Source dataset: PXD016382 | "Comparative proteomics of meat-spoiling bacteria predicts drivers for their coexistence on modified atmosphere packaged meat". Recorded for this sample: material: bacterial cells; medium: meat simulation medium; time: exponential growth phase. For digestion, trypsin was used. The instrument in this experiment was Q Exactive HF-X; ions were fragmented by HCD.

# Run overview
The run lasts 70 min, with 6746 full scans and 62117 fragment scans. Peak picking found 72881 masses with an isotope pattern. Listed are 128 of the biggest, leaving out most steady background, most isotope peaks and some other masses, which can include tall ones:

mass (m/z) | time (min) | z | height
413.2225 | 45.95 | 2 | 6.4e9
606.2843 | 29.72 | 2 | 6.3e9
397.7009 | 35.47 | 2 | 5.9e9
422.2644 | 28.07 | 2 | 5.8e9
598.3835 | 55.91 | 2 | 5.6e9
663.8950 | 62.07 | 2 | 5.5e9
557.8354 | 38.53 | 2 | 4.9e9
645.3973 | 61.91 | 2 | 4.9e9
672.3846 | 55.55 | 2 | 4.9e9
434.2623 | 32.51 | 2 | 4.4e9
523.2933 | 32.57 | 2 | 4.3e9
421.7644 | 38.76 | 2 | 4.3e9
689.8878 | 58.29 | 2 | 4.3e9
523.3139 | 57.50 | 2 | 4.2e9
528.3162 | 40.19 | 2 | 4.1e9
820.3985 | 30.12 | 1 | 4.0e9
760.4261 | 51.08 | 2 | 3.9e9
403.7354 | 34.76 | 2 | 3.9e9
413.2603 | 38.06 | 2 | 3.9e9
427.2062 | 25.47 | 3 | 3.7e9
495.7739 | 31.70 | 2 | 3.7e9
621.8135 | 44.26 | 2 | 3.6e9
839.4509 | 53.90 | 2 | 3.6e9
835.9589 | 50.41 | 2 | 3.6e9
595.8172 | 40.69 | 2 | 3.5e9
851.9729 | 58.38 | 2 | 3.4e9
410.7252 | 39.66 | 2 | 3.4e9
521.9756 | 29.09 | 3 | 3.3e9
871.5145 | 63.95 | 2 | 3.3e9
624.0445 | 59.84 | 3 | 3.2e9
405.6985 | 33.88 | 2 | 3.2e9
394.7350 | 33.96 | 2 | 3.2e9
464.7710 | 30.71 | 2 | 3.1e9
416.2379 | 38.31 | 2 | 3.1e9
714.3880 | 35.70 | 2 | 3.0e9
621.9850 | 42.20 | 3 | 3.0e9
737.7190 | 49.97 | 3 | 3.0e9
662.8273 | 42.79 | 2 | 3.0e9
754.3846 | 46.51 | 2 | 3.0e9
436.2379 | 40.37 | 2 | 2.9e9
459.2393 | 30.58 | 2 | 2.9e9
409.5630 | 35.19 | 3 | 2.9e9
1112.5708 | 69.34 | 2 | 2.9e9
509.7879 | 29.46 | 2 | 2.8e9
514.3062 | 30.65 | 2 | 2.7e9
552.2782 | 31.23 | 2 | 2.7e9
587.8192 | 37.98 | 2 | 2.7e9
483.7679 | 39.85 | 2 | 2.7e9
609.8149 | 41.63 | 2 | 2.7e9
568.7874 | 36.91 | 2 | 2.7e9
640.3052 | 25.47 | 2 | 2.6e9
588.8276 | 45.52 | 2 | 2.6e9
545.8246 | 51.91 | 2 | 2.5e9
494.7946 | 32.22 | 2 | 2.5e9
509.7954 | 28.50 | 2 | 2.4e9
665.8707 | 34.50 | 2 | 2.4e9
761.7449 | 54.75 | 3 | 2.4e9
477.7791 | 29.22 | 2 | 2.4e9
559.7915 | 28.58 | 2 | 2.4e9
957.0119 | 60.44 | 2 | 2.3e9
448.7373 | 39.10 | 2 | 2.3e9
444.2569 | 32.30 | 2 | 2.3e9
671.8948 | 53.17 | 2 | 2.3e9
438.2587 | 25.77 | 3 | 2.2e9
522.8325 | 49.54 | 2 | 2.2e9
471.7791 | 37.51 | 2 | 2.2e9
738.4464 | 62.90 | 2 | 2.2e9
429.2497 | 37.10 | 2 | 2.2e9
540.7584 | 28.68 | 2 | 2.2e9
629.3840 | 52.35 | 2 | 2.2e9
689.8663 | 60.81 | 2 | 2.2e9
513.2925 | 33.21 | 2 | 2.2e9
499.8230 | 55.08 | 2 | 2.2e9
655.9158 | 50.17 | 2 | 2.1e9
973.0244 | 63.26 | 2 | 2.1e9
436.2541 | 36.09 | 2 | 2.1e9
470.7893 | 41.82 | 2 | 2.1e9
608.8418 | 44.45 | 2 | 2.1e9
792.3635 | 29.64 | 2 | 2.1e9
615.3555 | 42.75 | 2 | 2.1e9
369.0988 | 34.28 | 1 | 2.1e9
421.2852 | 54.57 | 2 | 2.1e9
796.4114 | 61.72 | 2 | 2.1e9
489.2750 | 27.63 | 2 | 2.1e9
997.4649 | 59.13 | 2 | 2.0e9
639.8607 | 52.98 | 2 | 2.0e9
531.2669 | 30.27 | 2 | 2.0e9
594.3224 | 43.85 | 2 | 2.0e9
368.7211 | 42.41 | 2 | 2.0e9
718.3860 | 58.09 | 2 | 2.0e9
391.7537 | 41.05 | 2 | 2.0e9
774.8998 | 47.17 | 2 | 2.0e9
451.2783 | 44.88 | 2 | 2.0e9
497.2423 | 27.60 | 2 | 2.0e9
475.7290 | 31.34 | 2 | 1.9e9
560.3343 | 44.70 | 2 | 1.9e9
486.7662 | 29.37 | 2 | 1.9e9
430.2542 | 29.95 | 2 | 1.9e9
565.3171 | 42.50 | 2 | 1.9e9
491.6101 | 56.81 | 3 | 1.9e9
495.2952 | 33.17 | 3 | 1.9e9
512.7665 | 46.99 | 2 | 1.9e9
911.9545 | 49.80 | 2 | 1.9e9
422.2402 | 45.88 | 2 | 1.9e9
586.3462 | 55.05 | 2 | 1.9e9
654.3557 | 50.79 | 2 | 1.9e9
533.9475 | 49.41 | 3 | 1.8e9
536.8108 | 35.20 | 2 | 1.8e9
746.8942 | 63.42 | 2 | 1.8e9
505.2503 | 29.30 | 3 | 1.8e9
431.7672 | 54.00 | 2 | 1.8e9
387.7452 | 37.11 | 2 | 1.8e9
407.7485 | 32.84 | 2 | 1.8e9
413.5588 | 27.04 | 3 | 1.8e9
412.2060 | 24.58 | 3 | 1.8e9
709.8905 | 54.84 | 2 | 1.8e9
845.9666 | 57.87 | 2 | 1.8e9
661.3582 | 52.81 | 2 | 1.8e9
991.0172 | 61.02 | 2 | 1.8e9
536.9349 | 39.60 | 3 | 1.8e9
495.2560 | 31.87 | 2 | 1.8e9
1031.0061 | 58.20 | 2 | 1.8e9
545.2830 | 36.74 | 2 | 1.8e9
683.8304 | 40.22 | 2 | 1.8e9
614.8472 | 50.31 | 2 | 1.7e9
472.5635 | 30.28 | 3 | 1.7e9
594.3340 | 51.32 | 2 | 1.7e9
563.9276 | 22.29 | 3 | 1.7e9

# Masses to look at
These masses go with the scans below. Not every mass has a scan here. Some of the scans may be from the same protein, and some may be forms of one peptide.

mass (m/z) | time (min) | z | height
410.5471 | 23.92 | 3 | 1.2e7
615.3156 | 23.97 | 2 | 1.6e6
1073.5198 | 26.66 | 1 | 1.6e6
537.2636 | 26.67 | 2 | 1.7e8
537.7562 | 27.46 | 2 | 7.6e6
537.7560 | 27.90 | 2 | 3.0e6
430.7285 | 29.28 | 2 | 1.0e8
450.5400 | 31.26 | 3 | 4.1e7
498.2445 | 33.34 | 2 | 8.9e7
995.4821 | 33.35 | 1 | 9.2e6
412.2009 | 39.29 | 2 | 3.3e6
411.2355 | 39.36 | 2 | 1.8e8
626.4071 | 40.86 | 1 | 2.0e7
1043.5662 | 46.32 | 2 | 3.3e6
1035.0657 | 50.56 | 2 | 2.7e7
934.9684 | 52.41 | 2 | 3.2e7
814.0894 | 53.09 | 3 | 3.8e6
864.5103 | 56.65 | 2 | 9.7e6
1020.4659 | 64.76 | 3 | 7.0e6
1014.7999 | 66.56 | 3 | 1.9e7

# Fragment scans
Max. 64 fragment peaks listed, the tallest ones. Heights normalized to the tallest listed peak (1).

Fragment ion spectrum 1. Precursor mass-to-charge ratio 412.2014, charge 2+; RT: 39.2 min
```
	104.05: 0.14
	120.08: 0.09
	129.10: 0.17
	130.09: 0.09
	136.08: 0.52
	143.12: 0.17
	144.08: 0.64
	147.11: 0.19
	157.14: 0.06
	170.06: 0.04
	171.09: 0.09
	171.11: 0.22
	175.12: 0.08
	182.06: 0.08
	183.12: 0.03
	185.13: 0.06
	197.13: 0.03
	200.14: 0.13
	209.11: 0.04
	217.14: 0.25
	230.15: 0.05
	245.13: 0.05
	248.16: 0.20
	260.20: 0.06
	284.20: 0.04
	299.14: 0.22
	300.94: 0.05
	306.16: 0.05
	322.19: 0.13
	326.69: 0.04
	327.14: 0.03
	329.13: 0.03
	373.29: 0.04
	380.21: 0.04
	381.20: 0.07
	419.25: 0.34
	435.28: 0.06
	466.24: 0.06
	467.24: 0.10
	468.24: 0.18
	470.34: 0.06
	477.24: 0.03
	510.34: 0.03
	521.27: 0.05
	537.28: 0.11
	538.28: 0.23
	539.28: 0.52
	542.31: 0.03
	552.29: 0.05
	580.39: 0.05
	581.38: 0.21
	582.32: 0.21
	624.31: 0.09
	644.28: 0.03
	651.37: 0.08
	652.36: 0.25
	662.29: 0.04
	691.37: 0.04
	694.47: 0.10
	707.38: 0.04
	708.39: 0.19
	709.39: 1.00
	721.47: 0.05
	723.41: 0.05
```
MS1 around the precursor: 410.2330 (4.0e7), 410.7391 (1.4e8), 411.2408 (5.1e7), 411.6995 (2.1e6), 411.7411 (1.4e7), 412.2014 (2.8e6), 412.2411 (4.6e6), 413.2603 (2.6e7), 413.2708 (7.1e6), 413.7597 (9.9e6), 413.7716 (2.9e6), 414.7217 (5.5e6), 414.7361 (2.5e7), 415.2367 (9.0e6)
Peak annotations: none made
Rank 1: no peptide assigned

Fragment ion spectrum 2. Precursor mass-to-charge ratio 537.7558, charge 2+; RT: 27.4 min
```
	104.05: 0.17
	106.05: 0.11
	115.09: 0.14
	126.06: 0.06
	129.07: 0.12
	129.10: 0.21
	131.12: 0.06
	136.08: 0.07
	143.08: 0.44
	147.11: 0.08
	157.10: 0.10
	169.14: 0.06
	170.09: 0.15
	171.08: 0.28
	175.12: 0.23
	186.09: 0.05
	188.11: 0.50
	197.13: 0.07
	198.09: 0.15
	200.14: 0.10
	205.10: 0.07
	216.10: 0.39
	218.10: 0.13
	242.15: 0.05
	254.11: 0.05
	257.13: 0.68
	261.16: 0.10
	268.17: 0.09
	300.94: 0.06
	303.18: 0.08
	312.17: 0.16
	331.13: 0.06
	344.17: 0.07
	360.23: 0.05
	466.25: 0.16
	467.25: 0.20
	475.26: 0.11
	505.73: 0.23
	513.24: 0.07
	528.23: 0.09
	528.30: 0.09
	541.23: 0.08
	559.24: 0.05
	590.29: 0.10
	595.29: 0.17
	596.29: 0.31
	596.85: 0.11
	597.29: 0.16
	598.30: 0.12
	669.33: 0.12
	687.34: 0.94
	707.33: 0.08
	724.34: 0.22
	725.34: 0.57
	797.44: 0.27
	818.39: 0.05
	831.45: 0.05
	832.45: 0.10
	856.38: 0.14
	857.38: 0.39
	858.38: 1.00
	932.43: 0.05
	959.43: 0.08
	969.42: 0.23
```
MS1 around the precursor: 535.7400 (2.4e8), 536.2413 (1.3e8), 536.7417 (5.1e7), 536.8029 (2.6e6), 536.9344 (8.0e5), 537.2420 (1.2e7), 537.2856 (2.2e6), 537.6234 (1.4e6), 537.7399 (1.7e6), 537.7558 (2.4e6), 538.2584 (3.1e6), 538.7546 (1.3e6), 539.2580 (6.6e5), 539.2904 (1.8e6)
Peak annotations:
147.11  y1
475.26  y4
590.29  y5
687.34  y6
344.17  y6^2
818.39  y7
932.43  y8
143.08  b2
257.13  b3
129.10  y1-18
669.33  y6-18
115.09  a2
541.23  PN[+0.9840]DNV internal
104.05  Imm-M
Rank 1: AANMPN[+0.9840]DNVK (0.98)
Source protein: Probable transcriptional regulatory protein CKN69_12720 (CKN69_12720, A0A5F0MD44)

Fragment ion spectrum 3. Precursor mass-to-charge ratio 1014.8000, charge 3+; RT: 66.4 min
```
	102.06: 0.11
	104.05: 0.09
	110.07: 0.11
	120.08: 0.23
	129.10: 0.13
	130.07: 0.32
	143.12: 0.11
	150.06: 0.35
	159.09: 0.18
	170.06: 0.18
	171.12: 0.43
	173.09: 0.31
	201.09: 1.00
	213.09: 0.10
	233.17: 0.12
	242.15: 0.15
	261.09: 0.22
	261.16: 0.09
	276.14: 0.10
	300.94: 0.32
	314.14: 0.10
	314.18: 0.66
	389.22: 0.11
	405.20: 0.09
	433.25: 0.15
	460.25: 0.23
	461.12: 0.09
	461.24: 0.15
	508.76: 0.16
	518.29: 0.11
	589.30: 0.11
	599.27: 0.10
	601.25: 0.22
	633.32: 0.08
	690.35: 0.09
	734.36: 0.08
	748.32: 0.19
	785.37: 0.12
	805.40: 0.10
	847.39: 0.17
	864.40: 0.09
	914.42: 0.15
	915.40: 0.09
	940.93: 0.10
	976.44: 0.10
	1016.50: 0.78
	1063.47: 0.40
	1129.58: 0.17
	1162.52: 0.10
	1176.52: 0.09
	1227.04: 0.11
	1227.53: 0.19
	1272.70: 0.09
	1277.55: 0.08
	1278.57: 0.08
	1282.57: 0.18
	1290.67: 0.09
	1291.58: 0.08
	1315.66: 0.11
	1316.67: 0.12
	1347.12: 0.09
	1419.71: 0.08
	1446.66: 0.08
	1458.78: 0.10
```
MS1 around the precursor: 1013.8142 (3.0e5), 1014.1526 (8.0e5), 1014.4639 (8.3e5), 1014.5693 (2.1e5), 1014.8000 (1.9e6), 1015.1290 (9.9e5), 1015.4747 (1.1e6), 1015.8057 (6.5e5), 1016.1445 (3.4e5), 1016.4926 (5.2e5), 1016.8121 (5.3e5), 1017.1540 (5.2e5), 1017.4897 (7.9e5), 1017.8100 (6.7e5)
Peak annotations:
150.06  y1
601.25  y5
748.32  y6
847.39  y7
976.44  y8
1063.47  y9
1162.52  y10
1277.55  y11
1176.52  y20^2
1227.04  y21^2
201.09  b2
314.18  b3
461.24  b4
589.30  b5
690.35  b6
1290.67  b11
1419.71  b12
1446.66  b25^2
261.09  y2-18
1282.57  y22-17^2
1272.70  b11-18
173.09  a2
433.25  a4
233.17  LF-28 internal
261.16  LF internal
276.14  FQ internal
389.22  LFQ internal
461.12  DDDD internal
102.06  Imm-E
104.05  Imm-M
110.07  Imm-H
120.08  Imm-F
1227.53  y21^2 iso1
Rank 1: AELFQTMLDKLEDDDDVSEVFHNAEM picked at isotope +1 (0.99)
Source protein: Probable transcriptional regulatory protein CKN69_12720 (CKN69_12720, A0A5F0MD44)

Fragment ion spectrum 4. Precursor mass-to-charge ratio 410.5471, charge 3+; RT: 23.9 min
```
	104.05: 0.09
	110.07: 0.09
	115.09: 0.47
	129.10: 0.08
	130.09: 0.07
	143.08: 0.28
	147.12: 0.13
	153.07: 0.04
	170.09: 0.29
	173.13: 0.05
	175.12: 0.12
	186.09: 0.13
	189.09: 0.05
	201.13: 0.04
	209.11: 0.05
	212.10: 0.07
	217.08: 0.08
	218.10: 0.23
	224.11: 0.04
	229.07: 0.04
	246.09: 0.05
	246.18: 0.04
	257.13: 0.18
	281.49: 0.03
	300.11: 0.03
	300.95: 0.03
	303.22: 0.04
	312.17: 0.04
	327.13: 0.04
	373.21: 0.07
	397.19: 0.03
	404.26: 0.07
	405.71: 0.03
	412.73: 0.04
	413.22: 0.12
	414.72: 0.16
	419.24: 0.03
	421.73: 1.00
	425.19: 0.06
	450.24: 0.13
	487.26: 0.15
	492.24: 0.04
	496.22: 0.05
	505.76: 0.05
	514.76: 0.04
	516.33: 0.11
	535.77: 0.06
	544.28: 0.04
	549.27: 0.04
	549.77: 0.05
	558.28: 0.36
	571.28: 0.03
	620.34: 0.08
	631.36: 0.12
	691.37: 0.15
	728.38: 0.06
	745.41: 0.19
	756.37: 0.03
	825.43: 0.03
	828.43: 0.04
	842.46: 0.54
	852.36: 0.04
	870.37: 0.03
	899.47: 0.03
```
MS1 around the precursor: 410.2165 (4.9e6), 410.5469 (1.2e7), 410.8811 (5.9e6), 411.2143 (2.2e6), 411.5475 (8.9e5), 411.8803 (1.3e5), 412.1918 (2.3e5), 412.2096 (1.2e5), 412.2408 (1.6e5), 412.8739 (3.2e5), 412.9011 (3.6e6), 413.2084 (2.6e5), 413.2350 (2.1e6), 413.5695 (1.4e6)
Against scan 2, this peptide measures about 155.12 Da heavier. The peaks in common include that scan's b2 and b3. Moved by the same mass, divided by the ion's charge: scan 2's y5 to 745.41 (y6 here), y6 to 842.46 (y7 here), y6^2 to 421.73 (y7^2 here).
Peak annotations:
175.12  y1
303.22  y2
516.33  y4
631.36  y5
745.41  y6
373.21  y6^2
842.46  y7
421.73  y7^2
487.26  y8^2
544.28  y9^2
143.08  b2
257.13  b3
728.38  y6-17
825.43  y7-17
412.73  y7-18^2
413.22  y7-17^2
535.77  y9-17^2
571.28  y10-17^2
115.09  a2
186.09  AN internal
212.10  PN internal
218.10  NM-28 internal
246.09  NM internal
327.13  PND internal
104.05  Imm-M
Rank 1: AANMPNDNVKR (0.99)
Source protein: Probable transcriptional regulatory protein CKN69_12720 (CKN69_12720, A0A5F0MD44)

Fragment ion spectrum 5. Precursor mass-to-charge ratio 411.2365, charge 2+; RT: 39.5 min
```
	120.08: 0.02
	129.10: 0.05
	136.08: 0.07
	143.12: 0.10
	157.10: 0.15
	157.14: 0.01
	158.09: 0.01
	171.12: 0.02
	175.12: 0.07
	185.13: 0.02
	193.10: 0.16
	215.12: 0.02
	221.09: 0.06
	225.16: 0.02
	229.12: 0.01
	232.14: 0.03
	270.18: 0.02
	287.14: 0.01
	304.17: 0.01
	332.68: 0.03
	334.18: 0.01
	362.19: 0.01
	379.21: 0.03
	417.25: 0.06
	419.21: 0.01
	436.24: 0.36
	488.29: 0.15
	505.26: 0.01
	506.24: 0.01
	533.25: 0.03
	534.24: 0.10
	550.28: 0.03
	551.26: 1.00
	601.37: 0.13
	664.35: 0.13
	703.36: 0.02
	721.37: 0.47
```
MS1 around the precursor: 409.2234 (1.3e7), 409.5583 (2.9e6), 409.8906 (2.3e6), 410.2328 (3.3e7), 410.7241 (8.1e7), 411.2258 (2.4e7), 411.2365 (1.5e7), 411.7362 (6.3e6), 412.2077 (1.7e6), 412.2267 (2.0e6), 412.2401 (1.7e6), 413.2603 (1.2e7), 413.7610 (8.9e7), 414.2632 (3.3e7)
Peak annotations:
175.12  y1
304.17  y2
417.25  y3
488.29  y4
601.37  y5
221.09  b2
334.18  b3
158.09  y1-17
287.14  y2-17
193.10  a2
136.08  Imm-Y
Rank 1: GYLAIER (0.99)
Source protein: Probable transcriptional regulatory protein CKN69_12720 (CKN69_12720, A0A5F0MD44)
Another precursor seems to contribute: VGINGFGR (2+, m/z 410.23): b2 157.10, y2 232.14, b3 270.18, y3 379.21, y4 436.24, y5 550.28

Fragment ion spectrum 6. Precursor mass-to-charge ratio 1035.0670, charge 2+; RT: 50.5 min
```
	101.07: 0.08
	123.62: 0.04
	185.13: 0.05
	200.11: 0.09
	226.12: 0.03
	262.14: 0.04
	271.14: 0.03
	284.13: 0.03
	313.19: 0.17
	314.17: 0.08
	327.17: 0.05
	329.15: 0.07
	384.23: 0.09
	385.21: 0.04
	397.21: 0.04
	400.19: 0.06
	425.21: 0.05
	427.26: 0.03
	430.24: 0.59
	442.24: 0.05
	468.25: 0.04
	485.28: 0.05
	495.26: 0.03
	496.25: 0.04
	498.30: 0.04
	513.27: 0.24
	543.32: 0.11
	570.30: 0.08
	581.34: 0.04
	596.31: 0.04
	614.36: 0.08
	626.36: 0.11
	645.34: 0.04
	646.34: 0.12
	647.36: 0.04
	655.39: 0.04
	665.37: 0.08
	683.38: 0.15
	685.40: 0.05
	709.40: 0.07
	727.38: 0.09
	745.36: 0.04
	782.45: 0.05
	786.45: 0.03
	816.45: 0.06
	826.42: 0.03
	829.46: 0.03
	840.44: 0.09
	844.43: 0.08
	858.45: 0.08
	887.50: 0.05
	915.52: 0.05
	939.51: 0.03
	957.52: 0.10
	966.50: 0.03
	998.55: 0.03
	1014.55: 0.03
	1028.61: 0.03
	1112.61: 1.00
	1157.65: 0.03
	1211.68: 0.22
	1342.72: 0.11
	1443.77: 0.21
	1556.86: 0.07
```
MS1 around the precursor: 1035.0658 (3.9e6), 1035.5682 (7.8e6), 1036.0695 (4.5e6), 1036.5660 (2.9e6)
Peak annotations:
262.14  y2
430.24  y4
543.32  y5
614.36  y6
685.40  y7
786.45  y8
887.50  y9
1112.61  y11
1211.68  y12
1342.72  y13
1443.77  y14
1556.86  y15
185.13  b2
313.19  b3
384.23  b4
513.27  b5
626.36  b6
858.45  b8
957.52  b9
495.26  b5-18
496.25  b5-17
709.40  b7-18
840.44  b8-18
939.51  b9-18
485.28  a5
200.11  AQ internal
226.12  PQ internal
271.14  AQA internal
284.13  PAD internal
314.17  AEI internal
327.17  PQT internal
329.15  QAE internal
397.21  LPAD internal
400.19  AQAE internal
442.24  QAEI internal
570.30  PQTTAA internal
101.07  Imm-Q
Rank 1: LAQAEITMVPQTTAALPADK (0.99)
Source protein: a variant or close relative of Probable transcriptional regulatory protein CKN69_12720 (CKN69_12720, A0A5F0MD44)

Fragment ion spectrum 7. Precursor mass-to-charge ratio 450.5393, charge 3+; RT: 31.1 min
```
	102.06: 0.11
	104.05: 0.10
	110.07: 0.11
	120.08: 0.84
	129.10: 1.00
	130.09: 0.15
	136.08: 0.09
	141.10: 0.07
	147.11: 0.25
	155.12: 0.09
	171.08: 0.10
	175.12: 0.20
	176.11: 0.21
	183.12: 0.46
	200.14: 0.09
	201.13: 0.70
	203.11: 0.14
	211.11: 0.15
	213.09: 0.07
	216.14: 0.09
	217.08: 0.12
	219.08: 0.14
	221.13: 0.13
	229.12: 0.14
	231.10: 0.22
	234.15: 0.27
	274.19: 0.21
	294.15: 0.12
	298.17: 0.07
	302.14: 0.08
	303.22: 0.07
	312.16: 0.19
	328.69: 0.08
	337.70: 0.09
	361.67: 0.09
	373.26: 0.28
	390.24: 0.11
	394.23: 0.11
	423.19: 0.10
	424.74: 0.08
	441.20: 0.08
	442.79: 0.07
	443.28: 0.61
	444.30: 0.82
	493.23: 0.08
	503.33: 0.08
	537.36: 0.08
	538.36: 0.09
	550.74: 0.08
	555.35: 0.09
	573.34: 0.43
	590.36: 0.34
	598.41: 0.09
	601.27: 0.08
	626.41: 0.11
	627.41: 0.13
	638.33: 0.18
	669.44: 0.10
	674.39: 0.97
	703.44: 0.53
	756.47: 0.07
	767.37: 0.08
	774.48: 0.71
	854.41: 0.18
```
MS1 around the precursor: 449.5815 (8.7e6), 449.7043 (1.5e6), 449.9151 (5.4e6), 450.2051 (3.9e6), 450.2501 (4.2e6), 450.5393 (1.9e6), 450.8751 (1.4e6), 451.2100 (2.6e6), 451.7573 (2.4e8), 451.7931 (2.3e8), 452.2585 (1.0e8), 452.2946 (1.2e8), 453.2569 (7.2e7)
Peak annotations: none made
Rank 1: no reliable match

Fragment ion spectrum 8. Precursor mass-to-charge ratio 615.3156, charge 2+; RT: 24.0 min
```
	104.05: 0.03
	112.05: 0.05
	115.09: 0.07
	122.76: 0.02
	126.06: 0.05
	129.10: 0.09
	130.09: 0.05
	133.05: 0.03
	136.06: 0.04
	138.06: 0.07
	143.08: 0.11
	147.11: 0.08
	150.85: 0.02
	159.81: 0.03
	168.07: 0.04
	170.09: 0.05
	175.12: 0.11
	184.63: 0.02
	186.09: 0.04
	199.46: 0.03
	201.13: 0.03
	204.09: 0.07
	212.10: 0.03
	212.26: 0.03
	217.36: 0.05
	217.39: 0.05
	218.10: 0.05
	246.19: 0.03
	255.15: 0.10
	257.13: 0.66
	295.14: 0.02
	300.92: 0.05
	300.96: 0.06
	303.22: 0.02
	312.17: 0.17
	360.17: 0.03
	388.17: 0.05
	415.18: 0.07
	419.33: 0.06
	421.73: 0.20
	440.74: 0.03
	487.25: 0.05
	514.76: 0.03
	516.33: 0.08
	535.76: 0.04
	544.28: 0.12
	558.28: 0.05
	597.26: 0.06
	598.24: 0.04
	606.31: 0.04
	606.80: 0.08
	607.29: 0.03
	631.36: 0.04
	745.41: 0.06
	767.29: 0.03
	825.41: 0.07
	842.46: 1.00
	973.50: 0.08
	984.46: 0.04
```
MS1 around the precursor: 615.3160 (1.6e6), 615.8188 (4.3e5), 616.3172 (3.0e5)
Same neutral mass as scan 4, at another charge and at about the same time. Recurring here: that scan's y2, y4, y5, y6, y7, y7^2, y8^2 and y9^2.
Peak annotations:
175.12  y1
303.22  y2
516.33  y4
631.36  y5
745.41  y6
842.46  y7
421.73  y7^2
973.50  y8
487.25  y8^2
544.28  y9^2
143.08  b2
257.13  b3
388.17  b4
535.76  y9-17^2
115.09  a2
360.17  a4
606.31  p-18^2
606.80  p-17^2
186.09  AN internal
212.10  PN internal
104.05  Imm-M
Rank 1: AANMPNDNVKR (0.99)
Source protein: Probable transcriptional regulatory protein CKN69_12720 (CKN69_12720, A0A5F0MD44)

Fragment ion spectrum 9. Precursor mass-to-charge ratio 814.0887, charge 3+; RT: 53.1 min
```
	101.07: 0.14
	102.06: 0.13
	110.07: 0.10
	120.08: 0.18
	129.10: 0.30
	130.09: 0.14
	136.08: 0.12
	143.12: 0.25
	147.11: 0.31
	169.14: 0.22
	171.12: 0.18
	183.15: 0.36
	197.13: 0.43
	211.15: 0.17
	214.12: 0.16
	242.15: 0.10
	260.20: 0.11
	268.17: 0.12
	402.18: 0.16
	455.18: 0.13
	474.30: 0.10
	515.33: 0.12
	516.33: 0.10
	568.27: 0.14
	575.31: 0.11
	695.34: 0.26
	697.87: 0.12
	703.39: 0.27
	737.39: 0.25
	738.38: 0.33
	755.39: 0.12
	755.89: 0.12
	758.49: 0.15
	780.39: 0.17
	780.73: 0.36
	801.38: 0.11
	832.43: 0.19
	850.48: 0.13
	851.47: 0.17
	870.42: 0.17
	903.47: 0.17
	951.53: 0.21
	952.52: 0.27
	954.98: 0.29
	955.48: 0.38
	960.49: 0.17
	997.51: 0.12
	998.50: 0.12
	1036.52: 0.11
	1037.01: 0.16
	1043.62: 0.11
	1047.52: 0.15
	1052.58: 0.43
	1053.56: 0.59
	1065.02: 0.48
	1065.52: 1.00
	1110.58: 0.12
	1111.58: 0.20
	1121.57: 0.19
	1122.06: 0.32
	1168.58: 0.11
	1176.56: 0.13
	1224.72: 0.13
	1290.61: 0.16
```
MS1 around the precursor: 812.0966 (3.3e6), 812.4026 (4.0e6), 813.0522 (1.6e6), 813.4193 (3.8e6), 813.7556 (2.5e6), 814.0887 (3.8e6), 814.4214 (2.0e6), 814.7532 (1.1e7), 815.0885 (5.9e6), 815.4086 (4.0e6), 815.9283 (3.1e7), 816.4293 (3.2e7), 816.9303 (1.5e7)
Peak annotations:
697.87  y11^2
755.39  y12^2
954.98  y16^2
1036.52  y17^2
1065.02  y18^2
1121.57  y19^2
197.13  b2
169.14  a2
102.06  Imm-E
120.08  Imm-F
136.08  Imm-Y
755.89  y12^2 iso1
955.48  y16^2 iso1
1065.52  y18^2 iso1
1122.06  y19^2 iso1
Rank 1: VPIGYGINDDSYLVFENNRPR picked at isotope +2 (0.85)
Source protein: Peptidase S51 dipeptidase E (CKN69_06785, A0A5F0MFH6)

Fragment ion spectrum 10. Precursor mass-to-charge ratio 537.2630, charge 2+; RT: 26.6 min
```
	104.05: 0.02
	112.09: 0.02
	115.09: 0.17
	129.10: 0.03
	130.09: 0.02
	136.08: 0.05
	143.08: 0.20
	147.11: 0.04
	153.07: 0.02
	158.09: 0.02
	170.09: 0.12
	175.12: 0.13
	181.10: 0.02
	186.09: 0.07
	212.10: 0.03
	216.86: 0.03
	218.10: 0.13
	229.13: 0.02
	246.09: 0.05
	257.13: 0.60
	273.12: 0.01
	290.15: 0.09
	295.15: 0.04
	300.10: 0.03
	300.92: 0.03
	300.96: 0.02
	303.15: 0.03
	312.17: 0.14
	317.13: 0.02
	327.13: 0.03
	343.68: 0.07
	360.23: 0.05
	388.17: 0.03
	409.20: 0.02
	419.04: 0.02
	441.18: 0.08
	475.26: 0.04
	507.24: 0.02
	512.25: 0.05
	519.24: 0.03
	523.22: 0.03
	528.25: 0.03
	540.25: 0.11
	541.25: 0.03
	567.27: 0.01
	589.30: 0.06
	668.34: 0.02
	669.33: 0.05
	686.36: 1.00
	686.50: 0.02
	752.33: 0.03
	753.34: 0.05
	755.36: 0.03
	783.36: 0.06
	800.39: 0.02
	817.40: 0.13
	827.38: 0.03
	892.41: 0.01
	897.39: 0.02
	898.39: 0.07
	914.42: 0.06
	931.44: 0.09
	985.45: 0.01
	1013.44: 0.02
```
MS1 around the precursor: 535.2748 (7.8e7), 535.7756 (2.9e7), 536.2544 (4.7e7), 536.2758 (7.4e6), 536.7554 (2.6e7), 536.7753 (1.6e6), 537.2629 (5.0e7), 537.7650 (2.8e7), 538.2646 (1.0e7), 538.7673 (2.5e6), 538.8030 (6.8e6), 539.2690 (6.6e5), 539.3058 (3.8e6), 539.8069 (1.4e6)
Against scan 2, the neutral mass is about 0.99 Da lighter. Shared peaks include that scan's b2, b3, y1 and y4. Shifted by that mass, divided by the ion's charge: scan 2's y5 to 589.30, y6 to 686.36, y6^2 to 343.68, y7 to 817.40, y8 to 931.44.
Peak annotations:
147.11  y1
360.23  y3
475.26  y4
589.30  y5
686.36  y6
343.68  y6^2
817.40  y7
409.20  y7^2
931.44  y8
143.08  b2
257.13  b3
388.17  b4
129.10  y1-18
130.09  y1-17
668.34  y6-18
669.33  y6-17
914.42  y8-17
985.45  y9-17
115.09  a2
229.13  a3
158.09  AN-28 internal
186.09  AN internal
212.10  PN internal
218.10  NM-28 internal
246.09  NM internal
317.13  ANM internal
327.13  PND internal
441.18  PNDN internal
540.25  PNDNV internal
104.05  Imm-M
Rank 1: AANMPNDNVK (0.99)
Source protein: Probable transcriptional regulatory protein CKN69_12720 (CKN69_12720, A0A5F0MD44)

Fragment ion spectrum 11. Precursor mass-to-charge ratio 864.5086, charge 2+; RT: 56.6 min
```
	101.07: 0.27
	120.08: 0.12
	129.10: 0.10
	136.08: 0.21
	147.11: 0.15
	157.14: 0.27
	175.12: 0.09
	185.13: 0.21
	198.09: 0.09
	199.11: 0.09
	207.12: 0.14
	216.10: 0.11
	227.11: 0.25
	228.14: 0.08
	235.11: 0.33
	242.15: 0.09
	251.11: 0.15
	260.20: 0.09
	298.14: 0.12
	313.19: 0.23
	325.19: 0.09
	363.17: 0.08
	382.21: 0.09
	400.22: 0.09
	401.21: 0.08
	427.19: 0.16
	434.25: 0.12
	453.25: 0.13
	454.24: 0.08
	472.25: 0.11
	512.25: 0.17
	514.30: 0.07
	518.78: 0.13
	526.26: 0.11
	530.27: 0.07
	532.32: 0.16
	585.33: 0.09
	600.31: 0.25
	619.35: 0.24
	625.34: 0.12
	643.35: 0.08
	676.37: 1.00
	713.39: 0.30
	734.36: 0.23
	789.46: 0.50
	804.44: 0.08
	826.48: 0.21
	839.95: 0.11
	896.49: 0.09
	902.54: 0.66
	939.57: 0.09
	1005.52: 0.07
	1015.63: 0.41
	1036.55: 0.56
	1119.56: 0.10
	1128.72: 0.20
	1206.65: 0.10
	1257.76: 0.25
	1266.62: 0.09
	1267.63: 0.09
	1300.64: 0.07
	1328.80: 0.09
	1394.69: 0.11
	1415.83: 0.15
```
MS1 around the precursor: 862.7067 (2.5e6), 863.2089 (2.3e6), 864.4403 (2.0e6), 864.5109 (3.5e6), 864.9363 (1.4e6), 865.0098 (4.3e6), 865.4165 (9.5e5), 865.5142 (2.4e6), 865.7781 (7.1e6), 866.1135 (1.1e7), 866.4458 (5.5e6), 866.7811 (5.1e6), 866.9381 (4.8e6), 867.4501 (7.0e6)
Peak annotations:
147.11  y1
260.20  y2
532.32  y5
619.35  y6
676.37  y7
789.46  y8
902.54  y9
1015.63  y10
1128.72  y11
1257.76  y12
1328.80  y13
1415.83  y14
185.13  b2
313.19  b3
400.22  b4
600.31  b6
713.39  b7
826.48  b8
939.57  b9
129.10  y1-18
382.21  b4-18
453.25  b5-18
454.24  b5-17
157.14  a2
198.09  QS-18 internal
216.10  QS internal
242.15  IQ internal
401.21  SAEL internal
101.07  Imm-Q
Rank 1: AIQSAELILIGSGNTLK (0.99)
Source protein: Peptidase S51 dipeptidase E (CKN69_06785, A0A5F0MFH6)
Another precursor seems to contribute: YAVGAFNTNNLEWTK (2+, m/z 864.43): b2 235.11, y3 434.25, y8 1005.52, y9 1119.56, y10 1266.62, y12 1394.69

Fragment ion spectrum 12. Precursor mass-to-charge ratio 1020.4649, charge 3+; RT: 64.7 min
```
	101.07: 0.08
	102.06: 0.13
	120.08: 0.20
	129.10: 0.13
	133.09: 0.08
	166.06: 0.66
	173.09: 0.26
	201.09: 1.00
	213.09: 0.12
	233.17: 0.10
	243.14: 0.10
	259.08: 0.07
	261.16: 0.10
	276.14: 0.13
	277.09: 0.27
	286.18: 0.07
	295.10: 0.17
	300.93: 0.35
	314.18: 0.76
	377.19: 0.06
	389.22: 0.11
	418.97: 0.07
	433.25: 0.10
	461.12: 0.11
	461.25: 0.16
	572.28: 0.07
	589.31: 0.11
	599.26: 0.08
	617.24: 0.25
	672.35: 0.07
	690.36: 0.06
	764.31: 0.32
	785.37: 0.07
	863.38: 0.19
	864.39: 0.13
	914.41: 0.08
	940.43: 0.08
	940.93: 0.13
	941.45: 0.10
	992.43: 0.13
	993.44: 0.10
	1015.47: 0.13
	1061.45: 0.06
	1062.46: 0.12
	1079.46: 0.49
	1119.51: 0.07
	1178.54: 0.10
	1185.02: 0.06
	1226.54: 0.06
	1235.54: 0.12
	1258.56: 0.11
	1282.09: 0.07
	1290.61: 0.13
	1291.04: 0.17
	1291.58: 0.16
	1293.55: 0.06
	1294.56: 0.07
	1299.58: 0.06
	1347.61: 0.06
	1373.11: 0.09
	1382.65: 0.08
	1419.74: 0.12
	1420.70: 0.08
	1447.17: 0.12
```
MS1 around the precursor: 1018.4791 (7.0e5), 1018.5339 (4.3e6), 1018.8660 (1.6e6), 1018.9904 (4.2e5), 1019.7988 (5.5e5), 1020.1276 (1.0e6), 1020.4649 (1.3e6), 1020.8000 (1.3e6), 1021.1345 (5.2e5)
Peak annotations:
166.06  y1
295.10  y2
617.24  y5
764.31  y6
863.38  y7
992.43  y8
1079.46  y9
1178.54  y10
1293.55  y11
1062.46  y18^2
201.09  b2
314.18  b3
461.25  b4
589.31  b5
690.36  b6
1419.74  b12
940.43  b16^2
277.09  y2-18
1061.45  y9-18
1226.54  y21-17^2
572.28  b5-17
672.35  b6-18
173.09  a2
286.18  a3
433.25  a4
233.17  LF-28 internal
243.14  EL internal
261.16  LF internal
276.14  FQ internal
389.22  LFQ internal
461.12  DDDD internal
101.07  Imm-Q
102.06  Imm-E
120.08  Imm-F
940.93  b16^2 iso1
1294.56  y11 iso1
Rank 1: AELFQTMLDKLEDDDDVSEVFHNAEM[+15.9949] picked at isotope +2 (0.99)
Source protein: Probable transcriptional regulatory protein CKN69_12720 (CKN69_12720, A0A5F0MD44)

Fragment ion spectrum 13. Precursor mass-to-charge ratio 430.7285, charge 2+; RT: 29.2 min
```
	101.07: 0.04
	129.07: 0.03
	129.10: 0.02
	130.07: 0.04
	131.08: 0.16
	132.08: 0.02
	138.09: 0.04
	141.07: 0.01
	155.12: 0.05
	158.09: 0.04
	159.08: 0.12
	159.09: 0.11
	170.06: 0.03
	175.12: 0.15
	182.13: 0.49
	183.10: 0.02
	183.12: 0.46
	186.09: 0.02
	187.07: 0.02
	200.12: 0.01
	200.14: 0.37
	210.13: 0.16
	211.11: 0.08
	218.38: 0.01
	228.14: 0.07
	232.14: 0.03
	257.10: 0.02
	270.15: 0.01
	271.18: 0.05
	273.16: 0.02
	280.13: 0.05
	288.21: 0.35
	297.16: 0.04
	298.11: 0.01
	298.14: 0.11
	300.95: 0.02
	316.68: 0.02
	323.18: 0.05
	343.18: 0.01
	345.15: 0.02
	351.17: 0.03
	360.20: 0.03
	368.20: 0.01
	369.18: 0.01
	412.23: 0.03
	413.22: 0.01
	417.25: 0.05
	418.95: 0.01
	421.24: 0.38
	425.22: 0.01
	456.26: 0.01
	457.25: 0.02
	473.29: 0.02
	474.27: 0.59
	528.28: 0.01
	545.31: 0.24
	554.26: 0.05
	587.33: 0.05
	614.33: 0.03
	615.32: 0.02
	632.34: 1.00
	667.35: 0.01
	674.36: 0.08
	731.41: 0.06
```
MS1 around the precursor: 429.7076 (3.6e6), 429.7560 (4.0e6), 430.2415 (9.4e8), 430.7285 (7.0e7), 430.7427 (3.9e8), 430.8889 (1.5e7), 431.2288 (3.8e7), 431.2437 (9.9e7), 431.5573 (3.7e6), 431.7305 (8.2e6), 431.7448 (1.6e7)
Peak annotations:
175.12  y1
232.14  y2
360.20  y3
473.29  y4
587.33  y5
674.36  y6
158.09  y1-17
343.18  y3-17
456.26  y4-17
101.07  Imm-Q
159.09  Imm-W
Rank 1: WSNIQGR (0.90)
Source protein: Probable transcriptional regulatory protein CKN69_12720 (CKN69_12720, A0A5F0MD44)
Another precursor seems to contribute: QVSAGELR (2+, m/z 430.24): b2 228.14, y2 288.21, y3 417.25, y4 474.27, y5 545.31, y6 632.34, y7 731.41

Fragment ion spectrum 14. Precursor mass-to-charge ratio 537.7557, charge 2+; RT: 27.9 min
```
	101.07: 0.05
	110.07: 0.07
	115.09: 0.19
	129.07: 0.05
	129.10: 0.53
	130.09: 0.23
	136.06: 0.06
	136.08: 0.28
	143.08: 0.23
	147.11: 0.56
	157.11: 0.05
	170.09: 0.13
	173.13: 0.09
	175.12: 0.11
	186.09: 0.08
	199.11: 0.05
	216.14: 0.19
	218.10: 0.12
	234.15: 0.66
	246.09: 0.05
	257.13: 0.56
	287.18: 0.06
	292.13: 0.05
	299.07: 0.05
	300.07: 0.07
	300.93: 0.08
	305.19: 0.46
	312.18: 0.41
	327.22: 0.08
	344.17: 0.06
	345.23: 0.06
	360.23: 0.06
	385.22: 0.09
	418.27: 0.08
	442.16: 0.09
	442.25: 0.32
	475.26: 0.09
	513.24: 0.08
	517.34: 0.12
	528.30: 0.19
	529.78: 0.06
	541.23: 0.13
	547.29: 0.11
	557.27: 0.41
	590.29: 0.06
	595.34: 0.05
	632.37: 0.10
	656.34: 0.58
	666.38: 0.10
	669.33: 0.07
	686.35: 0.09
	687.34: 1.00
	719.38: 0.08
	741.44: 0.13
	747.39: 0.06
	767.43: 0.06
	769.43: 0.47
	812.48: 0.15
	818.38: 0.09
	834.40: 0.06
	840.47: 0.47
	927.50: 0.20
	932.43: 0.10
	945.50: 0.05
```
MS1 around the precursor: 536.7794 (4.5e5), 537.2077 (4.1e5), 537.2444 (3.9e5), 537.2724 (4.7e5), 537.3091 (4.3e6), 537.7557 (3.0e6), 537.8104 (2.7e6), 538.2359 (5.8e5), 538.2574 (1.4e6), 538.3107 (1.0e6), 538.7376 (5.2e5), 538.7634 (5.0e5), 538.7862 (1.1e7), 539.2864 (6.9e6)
Same precursor as scan 2 and at about the same time. Shared peaks include that scan's b3, y1, y4, y5, y6, y6^2, y7 and y8.
Peak annotations:
147.11  y1
360.23  y3
475.26  y4
590.29  y5
687.34  y6
344.17  y6^2
818.38  y7
932.43  y8
143.08  b2
257.13  b3
129.10  y1-18
130.09  y1-17
669.33  y6-18
115.09  a2
442.16  PN[+0.9840]DN internal
541.23  PN[+0.9840]DNV internal
Rank 1: AANMPN[+0.9840]DNVK (0.99)
Source protein: Probable transcriptional regulatory protein CKN69_12720 (CKN69_12720, A0A5F0MD44)

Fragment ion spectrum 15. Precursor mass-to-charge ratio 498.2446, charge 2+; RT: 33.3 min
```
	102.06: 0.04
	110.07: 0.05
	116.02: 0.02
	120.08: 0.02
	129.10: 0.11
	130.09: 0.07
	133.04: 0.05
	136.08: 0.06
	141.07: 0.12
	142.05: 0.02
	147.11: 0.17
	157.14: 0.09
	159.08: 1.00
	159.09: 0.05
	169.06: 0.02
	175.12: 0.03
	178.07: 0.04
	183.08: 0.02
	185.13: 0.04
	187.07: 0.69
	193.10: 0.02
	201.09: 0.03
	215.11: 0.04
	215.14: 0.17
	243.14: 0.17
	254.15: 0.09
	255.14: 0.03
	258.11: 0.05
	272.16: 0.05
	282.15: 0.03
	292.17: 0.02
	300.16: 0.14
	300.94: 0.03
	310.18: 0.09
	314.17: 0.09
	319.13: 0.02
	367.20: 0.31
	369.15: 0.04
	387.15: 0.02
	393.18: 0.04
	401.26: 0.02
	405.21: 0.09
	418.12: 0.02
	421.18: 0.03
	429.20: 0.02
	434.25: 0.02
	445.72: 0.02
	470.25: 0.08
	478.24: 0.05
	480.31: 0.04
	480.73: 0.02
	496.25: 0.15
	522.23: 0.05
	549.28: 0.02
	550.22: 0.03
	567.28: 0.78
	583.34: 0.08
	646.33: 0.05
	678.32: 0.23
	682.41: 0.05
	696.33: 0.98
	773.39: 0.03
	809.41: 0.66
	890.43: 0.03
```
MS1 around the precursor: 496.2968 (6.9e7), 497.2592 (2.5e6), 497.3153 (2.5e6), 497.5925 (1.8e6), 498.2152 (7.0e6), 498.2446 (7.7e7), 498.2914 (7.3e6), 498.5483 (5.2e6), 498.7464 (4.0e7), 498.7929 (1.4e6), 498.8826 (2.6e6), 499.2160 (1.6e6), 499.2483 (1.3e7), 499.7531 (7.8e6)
Peak annotations:
147.11  y1
310.18  y2
367.20  y3
496.25  y4
567.28  y5
696.33  y6
809.41  y7
405.21  y7^2
187.07  b2
300.16  b3
429.20  b4
129.10  y1-18
130.09  y1-17
292.17  y2-18
478.24  y4-18
549.28  y5-18
678.32  y6-18
169.06  b2-18
282.15  b3-18
159.08  a2
272.16  a3
157.14  AL-28 internal
183.08  EA-18 internal
185.13  AL internal
201.09  EA internal
215.14  LE-28 internal
243.14  LE internal
258.11  AEG internal
314.17  ALE internal
387.15  EAEG internal
421.18  AEGY internal
102.06  Imm-E
136.08  Imm-Y
Rank 1: DALEAEGYK (0.99)
Source protein: Probable transcriptional regulatory protein CKN69_12720 (CKN69_12720, A0A5F0MD44)

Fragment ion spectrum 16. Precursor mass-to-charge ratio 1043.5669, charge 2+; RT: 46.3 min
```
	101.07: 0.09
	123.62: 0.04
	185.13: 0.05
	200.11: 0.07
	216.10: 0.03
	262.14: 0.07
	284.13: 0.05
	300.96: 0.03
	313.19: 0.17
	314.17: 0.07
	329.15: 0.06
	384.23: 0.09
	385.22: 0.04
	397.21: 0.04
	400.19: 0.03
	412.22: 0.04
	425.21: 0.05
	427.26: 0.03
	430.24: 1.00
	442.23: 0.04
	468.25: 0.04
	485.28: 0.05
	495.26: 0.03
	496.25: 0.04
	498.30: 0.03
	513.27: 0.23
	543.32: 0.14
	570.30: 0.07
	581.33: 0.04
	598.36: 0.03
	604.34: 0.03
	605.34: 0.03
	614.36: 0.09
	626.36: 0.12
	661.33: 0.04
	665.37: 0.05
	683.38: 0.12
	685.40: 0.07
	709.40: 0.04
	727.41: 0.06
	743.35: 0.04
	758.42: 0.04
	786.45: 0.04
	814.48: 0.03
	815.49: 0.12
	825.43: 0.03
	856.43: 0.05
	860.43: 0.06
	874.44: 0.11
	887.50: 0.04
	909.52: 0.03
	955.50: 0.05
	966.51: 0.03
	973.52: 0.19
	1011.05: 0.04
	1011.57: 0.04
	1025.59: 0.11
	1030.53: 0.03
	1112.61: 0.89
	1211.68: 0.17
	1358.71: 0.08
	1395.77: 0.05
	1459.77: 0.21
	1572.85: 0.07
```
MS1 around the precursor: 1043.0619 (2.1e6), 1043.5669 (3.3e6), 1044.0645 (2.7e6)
Peak annotations:
262.14  y2
430.24  y4
543.32  y5
614.36  y6
685.40  y7
786.45  y8
887.50  y9
1112.61  y11
1211.68  y12
1358.71  y13
1459.77  y14
1572.85  y15
185.13  b2
313.19  b3
384.23  b4
513.27  b5
626.36  b6
727.41  b7
874.44  b8
973.52  b9
412.22  y4-18
1395.77  y14-64
495.26  b5-18
496.25  b5-17
709.40  b7-18
856.43  b8-18
909.52  b9-64
955.50  b9-18
485.28  a5
598.36  a6
200.11  AQ internal
284.13  PAD internal
314.17  AEI internal
329.15  QAE internal
397.21  LPAD internal
400.19  AQAE internal
442.23  QAEI internal
570.30  PQTTAA internal
101.07  Imm-Q
Rank 1: LAQAEITM[+15.9949]VPQTTAALPADK picked at isotope +1 (0.99)
Source protein: a variant or close relative of Probable transcriptional regulatory protein CKN69_12720 (CKN69_12720, A0A5F0MD44)

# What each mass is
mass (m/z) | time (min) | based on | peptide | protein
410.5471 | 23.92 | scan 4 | AANMPNDNVKR | Probable transcriptional regulatory protein CKN69_12720 (A0A5F0MD44)
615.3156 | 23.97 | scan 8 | AANMPNDNVKR | Probable transcriptional regulatory protein CKN69_12720 (A0A5F0MD44)
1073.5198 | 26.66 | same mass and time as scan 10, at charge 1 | AANMPNDNVK | Probable transcriptional regulatory protein CKN69_12720 (A0A5F0MD44)
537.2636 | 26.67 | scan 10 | AANMPNDNVK | Probable transcriptional regulatory protein CKN69_12720 (A0A5F0MD44)
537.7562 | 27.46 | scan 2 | AANMPN[+0.9840]DNVK | Probable transcriptional regulatory protein CKN69_12720 (A0A5F0MD44)
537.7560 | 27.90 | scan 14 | AANMPN[+0.9840]DNVK | Probable transcriptional regulatory protein CKN69_12720 (A0A5F0MD44)
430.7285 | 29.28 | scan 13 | WSNIQGR | Probable transcriptional regulatory protein CKN69_12720 (A0A5F0MD44)
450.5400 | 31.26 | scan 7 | unknown | -
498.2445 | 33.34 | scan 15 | DALEAEGYK | Probable transcriptional regulatory protein CKN69_12720 (A0A5F0MD44)
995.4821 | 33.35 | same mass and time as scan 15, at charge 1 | DALEAEGYK | Probable transcriptional regulatory protein CKN69_12720 (A0A5F0MD44)
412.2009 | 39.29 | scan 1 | unknown | -
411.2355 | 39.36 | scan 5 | GYLAIER | Probable transcriptional regulatory protein CKN69_12720 (A0A5F0MD44)
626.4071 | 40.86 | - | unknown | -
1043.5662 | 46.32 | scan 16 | LAQAEITM[+15.9949]VPQTTAALPADK picked at isotope +1 | a variant or close relative of Probable transcriptional regulatory protein CKN69_12720 (A0A5F0MD44)
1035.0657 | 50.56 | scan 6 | LAQAEITMVPQTTAALPADK | a variant or close relative of Probable transcriptional regulatory protein CKN69_12720 (A0A5F0MD44)
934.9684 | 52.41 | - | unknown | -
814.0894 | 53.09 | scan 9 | VPIGYGINDDSYLVFENNRPR picked at isotope +2 | Peptidase S51 dipeptidase E (A0A5F0MFH6)
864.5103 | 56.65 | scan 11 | AIQSAELILIGSGNTLK | Peptidase S51 dipeptidase E (A0A5F0MFH6)
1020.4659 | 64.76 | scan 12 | AELFQTMLDKLEDDDDVSEVFHNAEM[+15.9949] picked at isotope +2 | Probable transcriptional regulatory protein CKN69_12720 (A0A5F0MD44)
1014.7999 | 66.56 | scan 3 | AELFQTMLDKLEDDDDVSEVFHNAEM picked at isotope +1 | Probable transcriptional regulatory protein CKN69_12720 (A0A5F0MD44)

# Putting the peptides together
- Scans 2, 3, 4, 5, 6, 8, 10, 12, 13, 14, 15 and 16: 7 peptides of Probable transcriptional regulatory protein CKN69_12720 (CKN69_12720, A0A5F0MD44) or of its close relatives.
- Scans 9 and 11: 2 peptides of Peptidase S51 dipeptidase E (CKN69_06785, A0A5F0MFH6). These scans cover residues 81-97 and 182-202 of its 220 residues.